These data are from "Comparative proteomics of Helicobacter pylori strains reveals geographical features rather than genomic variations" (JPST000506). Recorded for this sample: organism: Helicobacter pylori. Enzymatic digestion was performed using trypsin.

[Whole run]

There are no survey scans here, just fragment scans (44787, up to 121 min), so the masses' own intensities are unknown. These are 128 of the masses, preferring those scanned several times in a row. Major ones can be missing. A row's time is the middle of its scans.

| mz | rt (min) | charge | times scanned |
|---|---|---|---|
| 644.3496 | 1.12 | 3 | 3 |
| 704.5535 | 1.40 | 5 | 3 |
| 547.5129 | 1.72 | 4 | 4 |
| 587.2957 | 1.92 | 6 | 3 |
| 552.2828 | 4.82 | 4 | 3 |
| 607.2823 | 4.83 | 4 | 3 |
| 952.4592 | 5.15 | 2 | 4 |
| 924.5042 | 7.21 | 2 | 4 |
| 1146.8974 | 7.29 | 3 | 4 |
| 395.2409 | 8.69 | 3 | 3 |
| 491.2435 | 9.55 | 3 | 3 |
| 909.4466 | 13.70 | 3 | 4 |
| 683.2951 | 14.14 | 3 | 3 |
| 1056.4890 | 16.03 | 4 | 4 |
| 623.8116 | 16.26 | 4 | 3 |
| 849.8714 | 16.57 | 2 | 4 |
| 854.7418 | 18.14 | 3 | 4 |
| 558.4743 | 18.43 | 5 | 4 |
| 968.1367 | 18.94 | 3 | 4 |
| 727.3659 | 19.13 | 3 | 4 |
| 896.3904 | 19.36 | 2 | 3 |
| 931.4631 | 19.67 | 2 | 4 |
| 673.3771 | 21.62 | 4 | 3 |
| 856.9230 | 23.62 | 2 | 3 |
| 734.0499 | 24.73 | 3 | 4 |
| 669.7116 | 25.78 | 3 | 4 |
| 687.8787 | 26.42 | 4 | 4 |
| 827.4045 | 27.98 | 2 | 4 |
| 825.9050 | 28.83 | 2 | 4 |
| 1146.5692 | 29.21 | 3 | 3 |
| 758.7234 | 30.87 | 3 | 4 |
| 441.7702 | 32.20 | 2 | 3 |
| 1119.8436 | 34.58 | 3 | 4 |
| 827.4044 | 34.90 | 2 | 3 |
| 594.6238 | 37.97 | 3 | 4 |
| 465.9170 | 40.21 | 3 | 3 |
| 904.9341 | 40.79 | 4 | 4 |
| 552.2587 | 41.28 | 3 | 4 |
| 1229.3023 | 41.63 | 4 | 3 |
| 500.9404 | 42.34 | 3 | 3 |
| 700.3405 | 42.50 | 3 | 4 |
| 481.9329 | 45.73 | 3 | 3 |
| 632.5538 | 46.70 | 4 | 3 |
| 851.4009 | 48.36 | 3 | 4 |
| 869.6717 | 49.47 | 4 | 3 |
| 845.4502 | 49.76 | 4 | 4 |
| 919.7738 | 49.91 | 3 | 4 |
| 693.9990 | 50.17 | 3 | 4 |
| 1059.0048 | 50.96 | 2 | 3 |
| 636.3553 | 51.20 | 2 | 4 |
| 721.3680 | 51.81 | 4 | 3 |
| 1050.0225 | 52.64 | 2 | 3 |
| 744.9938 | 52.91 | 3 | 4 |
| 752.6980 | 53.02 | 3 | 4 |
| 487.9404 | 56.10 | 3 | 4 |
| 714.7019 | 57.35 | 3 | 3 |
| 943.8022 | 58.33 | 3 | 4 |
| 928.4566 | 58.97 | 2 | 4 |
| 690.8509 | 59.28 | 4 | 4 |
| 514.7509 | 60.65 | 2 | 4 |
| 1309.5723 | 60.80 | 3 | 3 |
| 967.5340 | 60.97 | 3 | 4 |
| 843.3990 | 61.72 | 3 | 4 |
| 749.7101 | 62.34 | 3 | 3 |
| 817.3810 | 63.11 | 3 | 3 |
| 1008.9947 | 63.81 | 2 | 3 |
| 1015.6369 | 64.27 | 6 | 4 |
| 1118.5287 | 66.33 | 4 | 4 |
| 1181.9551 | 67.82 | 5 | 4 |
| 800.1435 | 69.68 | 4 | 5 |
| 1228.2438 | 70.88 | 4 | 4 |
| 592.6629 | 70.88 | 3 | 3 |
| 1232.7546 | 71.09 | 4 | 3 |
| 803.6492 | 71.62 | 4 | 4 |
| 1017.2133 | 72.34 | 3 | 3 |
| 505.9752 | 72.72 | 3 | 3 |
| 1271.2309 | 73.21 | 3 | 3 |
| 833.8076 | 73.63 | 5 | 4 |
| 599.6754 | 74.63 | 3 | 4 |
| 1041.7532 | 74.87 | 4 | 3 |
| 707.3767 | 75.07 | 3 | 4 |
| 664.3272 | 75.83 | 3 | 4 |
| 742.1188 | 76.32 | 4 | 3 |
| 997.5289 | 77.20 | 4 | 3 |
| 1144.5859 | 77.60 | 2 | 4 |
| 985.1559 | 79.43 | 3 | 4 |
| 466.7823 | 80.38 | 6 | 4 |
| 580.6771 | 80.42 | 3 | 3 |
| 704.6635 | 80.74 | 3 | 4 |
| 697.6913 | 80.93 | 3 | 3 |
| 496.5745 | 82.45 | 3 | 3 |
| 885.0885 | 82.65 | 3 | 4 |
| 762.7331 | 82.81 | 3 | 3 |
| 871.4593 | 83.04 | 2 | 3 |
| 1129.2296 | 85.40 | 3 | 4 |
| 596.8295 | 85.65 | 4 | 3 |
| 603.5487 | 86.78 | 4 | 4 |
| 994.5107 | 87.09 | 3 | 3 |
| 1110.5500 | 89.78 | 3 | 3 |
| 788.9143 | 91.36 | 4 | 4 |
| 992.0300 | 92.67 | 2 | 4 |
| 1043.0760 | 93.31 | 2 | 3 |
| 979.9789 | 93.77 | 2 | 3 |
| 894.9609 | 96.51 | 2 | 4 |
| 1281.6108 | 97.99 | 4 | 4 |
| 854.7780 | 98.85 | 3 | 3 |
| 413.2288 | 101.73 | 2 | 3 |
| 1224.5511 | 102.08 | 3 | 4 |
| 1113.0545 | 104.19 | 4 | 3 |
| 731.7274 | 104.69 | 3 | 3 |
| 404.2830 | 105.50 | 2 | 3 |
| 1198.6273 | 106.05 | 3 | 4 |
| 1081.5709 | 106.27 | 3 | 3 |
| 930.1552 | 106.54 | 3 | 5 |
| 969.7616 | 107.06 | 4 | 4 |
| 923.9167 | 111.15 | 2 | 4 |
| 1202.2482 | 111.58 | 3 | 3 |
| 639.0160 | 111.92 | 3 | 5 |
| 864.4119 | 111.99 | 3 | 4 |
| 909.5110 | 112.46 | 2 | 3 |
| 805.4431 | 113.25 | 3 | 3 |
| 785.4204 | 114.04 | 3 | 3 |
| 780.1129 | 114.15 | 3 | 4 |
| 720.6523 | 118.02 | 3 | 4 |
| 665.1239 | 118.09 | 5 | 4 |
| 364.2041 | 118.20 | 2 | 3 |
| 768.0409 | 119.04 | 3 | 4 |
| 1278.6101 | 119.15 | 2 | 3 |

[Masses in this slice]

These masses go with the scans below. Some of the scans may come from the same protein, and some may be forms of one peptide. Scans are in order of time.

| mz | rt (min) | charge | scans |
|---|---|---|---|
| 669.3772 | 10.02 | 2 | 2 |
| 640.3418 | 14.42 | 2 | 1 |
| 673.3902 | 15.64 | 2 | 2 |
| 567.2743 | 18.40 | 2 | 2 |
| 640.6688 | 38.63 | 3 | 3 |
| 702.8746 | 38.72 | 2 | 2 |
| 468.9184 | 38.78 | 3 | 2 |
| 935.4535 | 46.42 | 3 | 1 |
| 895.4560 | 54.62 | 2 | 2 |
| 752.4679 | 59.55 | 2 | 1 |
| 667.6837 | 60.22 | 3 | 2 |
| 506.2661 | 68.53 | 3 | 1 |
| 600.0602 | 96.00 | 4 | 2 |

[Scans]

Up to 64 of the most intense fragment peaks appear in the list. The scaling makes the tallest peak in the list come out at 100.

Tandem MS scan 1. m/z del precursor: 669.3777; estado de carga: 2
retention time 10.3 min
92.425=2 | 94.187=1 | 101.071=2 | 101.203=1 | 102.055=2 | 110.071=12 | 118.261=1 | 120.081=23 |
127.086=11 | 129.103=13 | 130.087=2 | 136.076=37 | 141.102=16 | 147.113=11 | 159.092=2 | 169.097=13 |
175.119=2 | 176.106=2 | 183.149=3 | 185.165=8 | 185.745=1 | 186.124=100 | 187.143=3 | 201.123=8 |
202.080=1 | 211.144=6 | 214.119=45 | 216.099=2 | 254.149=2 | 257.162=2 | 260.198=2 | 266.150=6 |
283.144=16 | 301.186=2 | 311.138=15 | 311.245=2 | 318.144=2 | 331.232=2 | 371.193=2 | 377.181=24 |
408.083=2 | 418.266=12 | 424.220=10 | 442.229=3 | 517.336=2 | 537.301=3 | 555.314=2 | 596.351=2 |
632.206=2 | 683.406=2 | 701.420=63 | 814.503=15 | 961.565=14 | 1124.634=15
Proposed sequence: NVYFIPSVSALK (very high, 99%)
From: tRNA U34 carboxymethyltransferase (cmoB, O25173)
Ions assigned: immonium F (120.081), y1-H2O (129.103), y1-NH3 (130.087), immonium Y (136.076), y1 (147.113), internal-IP-CO (183.149), a2 (186.124), internal-IP (211.144), b2 (214.119), y2 (260.198), internal-YF-CO (283.144), internal-YF (311.138), y3 (331.232), internal-PSVS (371.193), b3 (377.181), y4 (418.266), internal-YFI (424.220), internal-PSVSA (442.229), y5 (517.336), internal-PSVSAL (555.314), y7-H2O (683.406), y7 (701.420), y8 (814.503), y9 (961.565), y10 (1124.634)

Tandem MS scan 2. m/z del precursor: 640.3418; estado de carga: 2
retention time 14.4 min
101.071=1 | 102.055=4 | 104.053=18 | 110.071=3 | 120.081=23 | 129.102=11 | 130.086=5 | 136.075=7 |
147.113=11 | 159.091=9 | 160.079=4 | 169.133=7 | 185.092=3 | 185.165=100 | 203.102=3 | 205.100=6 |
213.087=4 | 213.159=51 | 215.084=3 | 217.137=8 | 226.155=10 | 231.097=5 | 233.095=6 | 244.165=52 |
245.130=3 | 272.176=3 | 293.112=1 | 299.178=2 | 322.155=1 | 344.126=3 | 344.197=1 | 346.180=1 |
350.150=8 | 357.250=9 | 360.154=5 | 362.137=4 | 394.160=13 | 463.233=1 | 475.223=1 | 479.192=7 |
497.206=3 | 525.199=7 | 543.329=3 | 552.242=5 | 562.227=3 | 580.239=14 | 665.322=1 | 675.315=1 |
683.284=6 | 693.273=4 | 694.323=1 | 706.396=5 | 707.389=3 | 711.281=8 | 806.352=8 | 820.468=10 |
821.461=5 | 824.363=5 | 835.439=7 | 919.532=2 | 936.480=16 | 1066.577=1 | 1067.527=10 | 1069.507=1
Proposed sequence: VLMTEYWIPK (very high, 99%)
From: Cytochrome bc complex cytochrome b subunit (RGC53_03880, A0AAW8XF19)
Ions assigned: immonium E (102.055), immonium M (104.053), y1-H2O (129.102), y1-NH3 (130.086), immonium Y (136.075), y1 (147.113), immonium W (159.091), a2 (185.165), internal-TE-CO (203.102), internal-MT-CO (205.100), internal-TE-H2O (213.087), b2 (213.159), internal-MT-H2O (215.084), internal-LM-CO (217.137), y2-H2O (226.155), internal-TE (231.097), internal-MT (233.095), y2 (244.165), internal-LM (245.130), internal-EY (293.112), internal-YW-CO (322.155), internal-MTE-H2O (344.126), b3 (344.197), internal-LMT (346.180), internal-YW (350.150), y3 (357.250), internal-MTE (362.137), internal-TEY (394.160), internal-YWI (463.233), internal-LMTE (475.223), internal-EYW (479.192), internal-MTEY (525.199), y4 (543.329), internal-TEYW (580.239), y5 (706.396), y6 (835.439), y7 (936.480), y8 (1067.527)

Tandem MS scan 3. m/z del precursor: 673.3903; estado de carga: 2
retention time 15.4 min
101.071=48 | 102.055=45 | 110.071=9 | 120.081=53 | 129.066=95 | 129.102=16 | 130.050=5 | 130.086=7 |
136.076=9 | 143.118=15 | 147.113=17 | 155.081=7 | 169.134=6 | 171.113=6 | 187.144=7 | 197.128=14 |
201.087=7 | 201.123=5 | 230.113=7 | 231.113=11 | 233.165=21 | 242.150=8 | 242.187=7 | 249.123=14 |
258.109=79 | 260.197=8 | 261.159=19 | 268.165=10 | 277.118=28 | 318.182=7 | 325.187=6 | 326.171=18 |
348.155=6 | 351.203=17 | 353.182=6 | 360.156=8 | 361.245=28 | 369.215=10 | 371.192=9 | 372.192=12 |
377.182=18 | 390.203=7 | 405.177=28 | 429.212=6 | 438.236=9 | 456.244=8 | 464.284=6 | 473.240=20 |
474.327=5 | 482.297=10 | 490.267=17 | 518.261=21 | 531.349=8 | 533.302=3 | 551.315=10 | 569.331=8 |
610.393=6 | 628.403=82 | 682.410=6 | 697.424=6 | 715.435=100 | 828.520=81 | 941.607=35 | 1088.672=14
Proposed sequence: GAEFLISPGLTIK (very high, 99%)
From: 2-dehydro-3-deoxy-phosphogluconate aldolase (B0X64_02050, A0A2A6YNB6)
Ions assigned: a2 (101.071), immonium E (102.055), immonium F (120.081), b2 (129.066), y1-H2O (129.102), y1-NH3 (130.086), internal-GL-CO (143.118), y1 (147.113), internal-PG (155.081), internal-GL (171.113), internal-AE (201.087), internal-IS (201.123), a3 (230.113), internal-FL-CO (233.165), y2-H2O (242.187), internal-EF-CO (249.123), b3 (258.109), y2 (260.197), internal-FL (261.159), internal-PGL (268.165), internal-EF (277.118), internal-AEF (348.155), y3 (361.245), internal-PGLT (369.215), internal-EFL-H2O (372.192), a4 (377.182), internal-EFL (390.203), b4 (405.177), y4 (474.327), internal-PGLTI (482.297), a5 (490.267), b5 (518.261), y5 (531.349), y6-H2O (610.393), y6 (628.403), y7-H2O (697.424), y7 (715.435), y8 (828.520), y9 (941.607), y10 (1088.672)

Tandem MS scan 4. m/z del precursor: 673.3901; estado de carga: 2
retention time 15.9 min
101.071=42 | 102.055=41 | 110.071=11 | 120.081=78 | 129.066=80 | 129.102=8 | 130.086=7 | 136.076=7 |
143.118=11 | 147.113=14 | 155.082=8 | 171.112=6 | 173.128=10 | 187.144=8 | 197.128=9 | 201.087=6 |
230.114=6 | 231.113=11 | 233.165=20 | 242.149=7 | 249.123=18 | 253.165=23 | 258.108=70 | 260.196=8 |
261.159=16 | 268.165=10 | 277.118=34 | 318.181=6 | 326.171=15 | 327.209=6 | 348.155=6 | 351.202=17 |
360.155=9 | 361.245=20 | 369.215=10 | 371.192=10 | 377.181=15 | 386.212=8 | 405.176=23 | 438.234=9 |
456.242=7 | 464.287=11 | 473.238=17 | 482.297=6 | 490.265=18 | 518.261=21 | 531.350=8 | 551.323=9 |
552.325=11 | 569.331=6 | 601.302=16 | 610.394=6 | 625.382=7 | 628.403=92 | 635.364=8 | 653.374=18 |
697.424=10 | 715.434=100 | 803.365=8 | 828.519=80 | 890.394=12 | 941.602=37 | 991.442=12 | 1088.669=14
Same precursor as scan 3. Recurring here: that scan's y2, y3, y5, y6, y7, y8, y9 and y10.
Proposed sequence: GAEFLISPGLTIK (very high, 99%)
From: 2-dehydro-3-deoxy-phosphogluconate aldolase (B0X64_02050, A0A2A6YNB6)
Ions assigned: a2 (101.071), immonium E (102.055), immonium F (120.081), b2 (129.066), y1-H2O (129.102), y1-NH3 (130.086), internal-GL-CO (143.118), y1 (147.113), internal-PG (155.082), internal-GL (171.112), internal-AE (201.087), a3 (230.114), internal-FL-CO (233.165), internal-EF-CO (249.123), b3 (258.108), y2 (260.196), internal-FL (261.159), internal-PGL (268.165), internal-EF (277.118), internal-AEF (348.155), y3 (361.245), internal-PGLT (369.215), a4 (377.181), b4 (405.176), internal-PGLTI (482.297), a5 (490.265), b5 (518.261), y5 (531.350), y6-H2O (610.394), y6 (628.403), y7-H2O (697.424), y7 (715.434), y8 (828.519), y9 (941.602), y10 (1088.669)

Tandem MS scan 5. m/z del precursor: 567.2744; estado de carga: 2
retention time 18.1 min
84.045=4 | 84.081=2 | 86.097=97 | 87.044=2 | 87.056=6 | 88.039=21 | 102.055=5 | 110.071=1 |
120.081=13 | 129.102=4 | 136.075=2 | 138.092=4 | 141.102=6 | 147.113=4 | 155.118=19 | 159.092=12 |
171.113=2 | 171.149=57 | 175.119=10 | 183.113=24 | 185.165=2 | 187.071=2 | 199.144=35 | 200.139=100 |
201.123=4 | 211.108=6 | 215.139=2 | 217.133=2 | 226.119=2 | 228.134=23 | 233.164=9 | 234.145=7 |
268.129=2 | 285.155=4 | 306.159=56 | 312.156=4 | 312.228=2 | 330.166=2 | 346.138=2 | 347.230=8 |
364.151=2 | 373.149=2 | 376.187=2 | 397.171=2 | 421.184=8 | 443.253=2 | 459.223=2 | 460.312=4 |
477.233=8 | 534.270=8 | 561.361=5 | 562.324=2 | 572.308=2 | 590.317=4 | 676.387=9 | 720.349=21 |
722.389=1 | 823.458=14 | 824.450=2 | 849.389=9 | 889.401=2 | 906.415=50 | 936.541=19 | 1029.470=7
Proposed sequence: NLGEWLDMR (very high, 99%)
From: Cytochrome bc complex cytochrome b subunit (RGC53_03880, A0AAW8XF19)
Ions assigned: immonium E-H2O (84.045), immonium L/I (86.097), a1 (87.056), immonium D (88.039), immonium E (102.055), immonium W (159.092), internal-LG (171.113), y1 (175.119), internal-GE (187.071), a2 (200.139), b2-NH3 (211.108), b2 (228.134), b3-NH3 (268.129), b3 (285.155), y2 (306.159), internal-GEW (373.149), b4-NH3 (397.171), y3 (421.184), y4 (534.270), y5 (720.349), y6 (849.389), y7 (906.415)
Likely interfering peptide: VVLFDTLISK/2 at m/z 567.84, with y1 (147.113), b2 (199.144), y2 (234.145), b3 (312.228), y3 (347.230), y4 (460.312), y5 (561.361), y6 (676.387), y7 (823.458), y8 (936.541)

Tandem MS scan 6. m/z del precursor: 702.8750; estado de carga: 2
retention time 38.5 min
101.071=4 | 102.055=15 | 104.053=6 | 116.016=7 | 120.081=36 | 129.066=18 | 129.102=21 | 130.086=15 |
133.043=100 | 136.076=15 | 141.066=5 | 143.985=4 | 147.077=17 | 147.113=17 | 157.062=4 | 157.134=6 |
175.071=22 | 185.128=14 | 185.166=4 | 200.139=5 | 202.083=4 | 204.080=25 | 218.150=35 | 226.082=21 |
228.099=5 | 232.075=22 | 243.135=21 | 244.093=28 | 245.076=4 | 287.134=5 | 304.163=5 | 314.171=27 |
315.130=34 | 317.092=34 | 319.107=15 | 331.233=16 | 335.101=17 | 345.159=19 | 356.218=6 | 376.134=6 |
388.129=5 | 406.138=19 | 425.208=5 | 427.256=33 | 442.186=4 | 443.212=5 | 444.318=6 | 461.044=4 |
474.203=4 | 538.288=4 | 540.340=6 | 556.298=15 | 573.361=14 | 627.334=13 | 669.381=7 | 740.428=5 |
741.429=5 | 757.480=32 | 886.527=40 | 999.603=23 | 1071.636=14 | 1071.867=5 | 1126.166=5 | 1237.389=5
Proposed sequence: SSC[+57.0215]ALEAIELIAK (very high, 99%)
From: 2-dehydro-3-deoxy-phosphogluconate aldolase (B0X64_02050, A0A2A6YNB6)
Ions assigned: immonium E (102.055), y1-H2O (129.102), y1-NH3 (130.086), immonium C(cam) (133.043), a2 (147.077), y1 (147.113), b2-H2O (157.062), b2 (175.071), y2-H2O (200.139), y2 (218.150), internal-ALE (314.171), b3-H2O (317.092), internal-SC[+57.0215]A (319.107), y3 (331.233), b3 (335.101), internal-C[+57.0215]AL (345.159), internal-IEL (356.218), b4-H2O (388.129), b4 (406.138), internal-LEAI (427.256), internal-EAIE (443.212), y4 (444.318), internal-C[+57.0215]ALE (474.203), y5 (573.361), y7 (757.480), y8 (886.527), y9 (999.603)

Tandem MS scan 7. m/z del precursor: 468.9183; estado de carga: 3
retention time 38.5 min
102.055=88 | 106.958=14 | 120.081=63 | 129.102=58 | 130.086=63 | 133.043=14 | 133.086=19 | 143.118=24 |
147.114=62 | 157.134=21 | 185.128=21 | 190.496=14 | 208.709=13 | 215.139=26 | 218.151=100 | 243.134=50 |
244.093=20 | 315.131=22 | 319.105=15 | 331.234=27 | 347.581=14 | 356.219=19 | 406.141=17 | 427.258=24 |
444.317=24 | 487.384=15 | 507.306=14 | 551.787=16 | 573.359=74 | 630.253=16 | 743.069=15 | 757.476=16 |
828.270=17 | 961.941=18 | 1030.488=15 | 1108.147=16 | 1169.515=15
The same neutral mass as scan 6, in a different charge state and at about the same time. Recurring here: scan 6's b4, y1, y2, y3, y4, y5 and y7.
Proposed sequence: SSC[+57.0215]ALEAIELIAK (very high, 99%)
From: 2-dehydro-3-deoxy-phosphogluconate aldolase (B0X64_02050, A0A2A6YNB6)
Ions assigned: immonium E (102.055), y1-H2O (129.102), y1-NH3 (130.086), immonium C(cam) (133.043), y1 (147.114), y2 (218.151), internal-SC[+57.0215]A (319.105), y3 (331.234), internal-IEL (356.219), b4 (406.141), internal-LEAI (427.258), y4 (444.317), y5 (573.359), b6-H2O (630.253), y7 (757.476)

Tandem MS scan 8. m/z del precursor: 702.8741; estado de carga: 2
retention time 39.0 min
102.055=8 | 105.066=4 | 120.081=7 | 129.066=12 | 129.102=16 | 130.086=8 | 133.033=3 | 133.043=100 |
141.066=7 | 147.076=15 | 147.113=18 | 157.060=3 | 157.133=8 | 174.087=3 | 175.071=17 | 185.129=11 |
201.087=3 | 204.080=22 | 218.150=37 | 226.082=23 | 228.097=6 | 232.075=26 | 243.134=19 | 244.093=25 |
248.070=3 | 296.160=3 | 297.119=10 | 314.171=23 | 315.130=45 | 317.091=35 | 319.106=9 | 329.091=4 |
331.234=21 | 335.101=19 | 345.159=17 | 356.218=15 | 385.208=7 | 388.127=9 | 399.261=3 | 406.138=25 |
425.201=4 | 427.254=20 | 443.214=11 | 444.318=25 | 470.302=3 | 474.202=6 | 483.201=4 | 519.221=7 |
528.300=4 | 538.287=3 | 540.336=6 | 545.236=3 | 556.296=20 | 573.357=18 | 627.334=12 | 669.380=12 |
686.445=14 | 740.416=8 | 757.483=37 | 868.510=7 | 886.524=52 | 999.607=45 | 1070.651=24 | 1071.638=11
The same neutral mass as scan 7, at another charge and at about the same time. The peaks in common include that scan's b4, y1, y2, y3, y4, y5 and y7.
Proposed sequence: SSC[+57.0215]ALEAIELIAK (very high, 99%)
From: 2-dehydro-3-deoxy-phosphogluconate aldolase (B0X64_02050, A0A2A6YNB6)
Ions assigned: immonium E (102.055), y1-H2O (129.102), y1-NH3 (130.086), immonium C(cam) (133.043), a2 (147.076), y1 (147.113), b2-H2O (157.060), internal-AL-CO (157.133), b2 (175.071), internal-AL (185.129), internal-EA (201.087), internal-C[+57.0215]A-CO (204.080), y2 (218.150), internal-C[+57.0215]A (232.075), internal-LE (243.134), internal-SC[+57.0215] (248.070), internal-ALE-H2O (296.160), internal-ALE (314.171), b3-H2O (317.091), internal-SC[+57.0215]A (319.106), y3 (331.234), b3 (335.101), internal-C[+57.0215]AL (345.159), internal-IEL (356.218), internal-ALEA (385.208), b4-H2O (388.127), b4 (406.138), internal-LEAI (427.254), internal-EAIE (443.214), y4 (444.318), internal-C[+57.0215]ALE (474.202), b5 (519.221), y5 (573.357), y6 (686.445), y7 (757.483), y8-H2O (868.510), y8 (886.524), y9 (999.607), y10 (1070.651)

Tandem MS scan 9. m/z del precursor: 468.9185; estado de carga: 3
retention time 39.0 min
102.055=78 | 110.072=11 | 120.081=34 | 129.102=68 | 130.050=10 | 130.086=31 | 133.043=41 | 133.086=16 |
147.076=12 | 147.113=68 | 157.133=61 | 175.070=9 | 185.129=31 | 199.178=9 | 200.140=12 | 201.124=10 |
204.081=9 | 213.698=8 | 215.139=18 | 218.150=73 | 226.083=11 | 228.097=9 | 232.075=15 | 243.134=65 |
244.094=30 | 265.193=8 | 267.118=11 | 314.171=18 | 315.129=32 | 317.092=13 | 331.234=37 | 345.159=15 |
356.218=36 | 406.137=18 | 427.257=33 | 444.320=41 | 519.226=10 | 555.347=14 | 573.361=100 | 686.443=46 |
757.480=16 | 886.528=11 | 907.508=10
Same neutral mass as scan 8, at another charge and at about the same time. The peaks in common include that scan's y1, y2, y3, y4, y5, y6, y7 and y8.
Proposed sequence: SSC[+57.0215]ALEAIELIAK (very high, 99%)
From: 2-dehydro-3-deoxy-phosphogluconate aldolase (B0X64_02050, A0A2A6YNB6)
Ions assigned: immonium E (102.055), y1-H2O (129.102), y1-NH3 (130.086), immonium C(cam) (133.043), a2 (147.076), y1 (147.113), internal-AL-CO (157.133), b2 (175.070), internal-AL (185.129), y2-H2O (200.140), y2-NH3 (201.124), internal-C[+57.0215]A-CO (204.081), internal-LE-CO (215.139), y2 (218.150), internal-C[+57.0215]A (232.075), internal-LE (243.134), internal-ALE (314.171), b3-H2O (317.092), y3 (331.234), internal-C[+57.0215]AL (345.159), internal-IEL (356.218), b4 (406.137), internal-LEAI (427.257), y4 (444.320), b5 (519.226), y5-H2O (555.347), y5 (573.361), y6 (686.443), y7 (757.480), y8 (886.528)

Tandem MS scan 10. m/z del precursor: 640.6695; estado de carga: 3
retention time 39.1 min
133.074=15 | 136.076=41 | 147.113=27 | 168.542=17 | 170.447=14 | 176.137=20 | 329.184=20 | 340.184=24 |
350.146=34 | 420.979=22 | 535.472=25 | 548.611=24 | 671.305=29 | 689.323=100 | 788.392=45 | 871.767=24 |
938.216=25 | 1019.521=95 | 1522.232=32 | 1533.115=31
Proposed sequence: [-17.0265]-QHTPLEVIGVDC[+57.0215]NTLIK (high, 90%)
From: Agmatine/peptidylarginine deiminase (HG562_00245, A0AAE7P5M7)
Ions assigned: y1 (147.113), internal-NTL (329.184), internal-PLE (340.184), b3 (350.146), b6 (689.323), b7 (788.392), y9 (1019.521)

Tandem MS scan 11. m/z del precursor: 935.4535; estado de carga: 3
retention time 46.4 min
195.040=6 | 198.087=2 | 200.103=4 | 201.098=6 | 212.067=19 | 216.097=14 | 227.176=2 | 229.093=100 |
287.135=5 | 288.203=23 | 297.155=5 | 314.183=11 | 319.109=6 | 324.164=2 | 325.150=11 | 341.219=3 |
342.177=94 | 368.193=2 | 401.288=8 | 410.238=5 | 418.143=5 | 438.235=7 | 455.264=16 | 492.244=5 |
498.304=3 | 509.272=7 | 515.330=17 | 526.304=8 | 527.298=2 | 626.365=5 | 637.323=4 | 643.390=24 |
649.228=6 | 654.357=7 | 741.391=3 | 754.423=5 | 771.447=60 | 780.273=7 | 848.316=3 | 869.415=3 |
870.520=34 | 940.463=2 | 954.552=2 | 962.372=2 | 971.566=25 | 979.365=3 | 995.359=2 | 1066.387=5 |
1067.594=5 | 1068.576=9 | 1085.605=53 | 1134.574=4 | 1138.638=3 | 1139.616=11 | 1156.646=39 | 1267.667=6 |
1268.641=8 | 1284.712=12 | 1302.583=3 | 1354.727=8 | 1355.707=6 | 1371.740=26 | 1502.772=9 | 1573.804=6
Proposed sequence: no peptide assigned

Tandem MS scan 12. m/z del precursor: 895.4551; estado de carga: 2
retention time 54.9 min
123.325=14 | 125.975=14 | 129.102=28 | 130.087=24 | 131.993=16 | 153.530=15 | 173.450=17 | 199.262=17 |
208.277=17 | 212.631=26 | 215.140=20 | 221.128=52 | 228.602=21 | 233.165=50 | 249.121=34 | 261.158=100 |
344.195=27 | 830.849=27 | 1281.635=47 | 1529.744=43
Proposed sequence: FLTFSTDSEQFLLNK (low, 60%)
From: Flagellar biosynthesis protein FlhA (flhA, O06758), if the peptide is right
Ions assigned: y1-H2O (129.102), y1-NH3 (130.087), internal-LT (215.140), internal-TF-CO (221.128), a2 (233.165), internal-TF (249.121), b2 (261.158), b3-H2O (344.195), y11 (1281.635), b13 (1529.744)

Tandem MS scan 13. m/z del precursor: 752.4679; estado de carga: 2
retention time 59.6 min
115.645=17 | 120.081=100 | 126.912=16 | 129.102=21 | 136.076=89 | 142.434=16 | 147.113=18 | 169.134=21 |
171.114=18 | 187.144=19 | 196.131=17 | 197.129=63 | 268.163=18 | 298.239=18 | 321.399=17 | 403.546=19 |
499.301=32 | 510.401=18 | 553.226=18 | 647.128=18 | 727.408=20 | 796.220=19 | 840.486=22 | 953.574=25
Proposed sequence: GIAPVILIVEPNLR (high, 90%)
From: Flagellar biosynthesis protein FlhA (flhA, O06758)
Ions assigned: b2 (171.114), y4 (499.301), y6 (727.408), y7 (840.486), y8 (953.574)

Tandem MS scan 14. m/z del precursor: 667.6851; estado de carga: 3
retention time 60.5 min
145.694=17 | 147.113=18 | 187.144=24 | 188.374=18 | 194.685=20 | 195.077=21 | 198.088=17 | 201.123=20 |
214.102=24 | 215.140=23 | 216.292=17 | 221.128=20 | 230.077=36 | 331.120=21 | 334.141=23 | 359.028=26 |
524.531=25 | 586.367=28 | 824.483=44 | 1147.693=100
Proposed sequence: DNTTSYTAPILHTLGLQR (high, 90%)
From: Alanine--glyoxylate aminotransferase family protein (EC547_00265, A0AB37V3W1)
Ions assigned: internal-TL-CO (187.144), internal-TL (215.140), b2 (230.077), b3 (331.120), y5 (586.367), y7 (824.483), y10 (1147.693)

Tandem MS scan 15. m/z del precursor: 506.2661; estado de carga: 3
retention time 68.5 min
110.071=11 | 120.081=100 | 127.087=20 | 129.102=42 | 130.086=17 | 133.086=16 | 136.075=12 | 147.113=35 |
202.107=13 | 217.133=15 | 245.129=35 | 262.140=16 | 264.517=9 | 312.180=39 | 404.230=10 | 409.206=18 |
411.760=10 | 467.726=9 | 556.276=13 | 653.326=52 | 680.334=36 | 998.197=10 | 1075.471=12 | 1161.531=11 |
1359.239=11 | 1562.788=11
Proposed sequence: KQFEFLAPFFDK (very high, 99%)
From: tRNA U34 carboxymethyltransferase (cmoB, O25173)
Ions assigned: b2-H2O++ (120.081), y1-H2O (129.102), y1-NH3 (130.086), y1 (147.113), internal-PF-CO (217.133), internal-PF (245.129), y2 (262.140), b3 (404.230), y3 (409.206), y4 (556.276), y5 (653.326), b5 (680.334)

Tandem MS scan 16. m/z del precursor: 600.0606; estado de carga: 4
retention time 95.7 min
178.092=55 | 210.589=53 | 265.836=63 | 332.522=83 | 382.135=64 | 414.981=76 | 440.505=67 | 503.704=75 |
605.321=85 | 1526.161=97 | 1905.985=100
Proposed sequence: no peptide assigned

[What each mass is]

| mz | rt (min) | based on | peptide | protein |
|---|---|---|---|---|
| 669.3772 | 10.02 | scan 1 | NVYFIPSVSALK | cmoB |
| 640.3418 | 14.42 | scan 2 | VLMTEYWIPK | Cytochrome bc complex cytochrome b subunit (A0AAW8XF19) |
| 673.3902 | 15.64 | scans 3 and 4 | GAEFLISPGLTIK | 2-dehydro-3-deoxy-phosphogluconate aldolase (A0A2A6YNB6) |
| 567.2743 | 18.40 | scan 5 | NLGEWLDMR | Cytochrome bc complex cytochrome b subunit (A0AAW8XF19) |
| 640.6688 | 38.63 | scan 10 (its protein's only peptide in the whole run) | [-17.0265]-QHTPLEVIGVDC[+57.0215]NTLIK | Agmatine/peptidylarginine deiminase (A0AAE7P5M7) (rests on one peptide) |
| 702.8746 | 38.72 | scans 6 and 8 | SSC[+57.0215]ALEAIELIAK | 2-dehydro-3-deoxy-phosphogluconate aldolase (A0A2A6YNB6) |
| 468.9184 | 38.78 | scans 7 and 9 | SSC[+57.0215]ALEAIELIAK | 2-dehydro-3-deoxy-phosphogluconate aldolase (A0A2A6YNB6) |
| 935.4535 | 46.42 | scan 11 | unlabelled | - |
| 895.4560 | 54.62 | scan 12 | FLTFSTDSEQFLLNK (uncertain) | flhA, if the peptide is right |
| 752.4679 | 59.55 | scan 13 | GIAPVILIVEPNLR | flhA |
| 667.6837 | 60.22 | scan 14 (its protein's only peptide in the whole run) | DNTTSYTAPILHTLGLQR | Alanine--glyoxylate aminotransferase family protein (A0AB37V3W1) (rests on one peptide) |
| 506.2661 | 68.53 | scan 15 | KQFEFLAPFFDK | cmoB |
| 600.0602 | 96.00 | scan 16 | unlabelled | - |

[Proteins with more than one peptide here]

- Scans 1 and 15: 2 peptides of tRNA U34 carboxymethyltransferase (cmoB, O25173). These scans cover residues 92-103 and 183-194 of its 261 residues.
- Scans 2 and 5: 2 peptides of Cytochrome bc complex cytochrome b subunit (RGC53_03880, A0AAW8XF19). These scans cover residues 9-17 and 26-35 of its 412 residues.
- Scans 3, 4, 6, 7, 8 and 9: 2 peptides of 2-dehydro-3-deoxy-phosphogluconate aldolase (B0X64_02050, A0A2A6YNB6). These scans cover residues 47-59 and 84-96 of its 208 residues.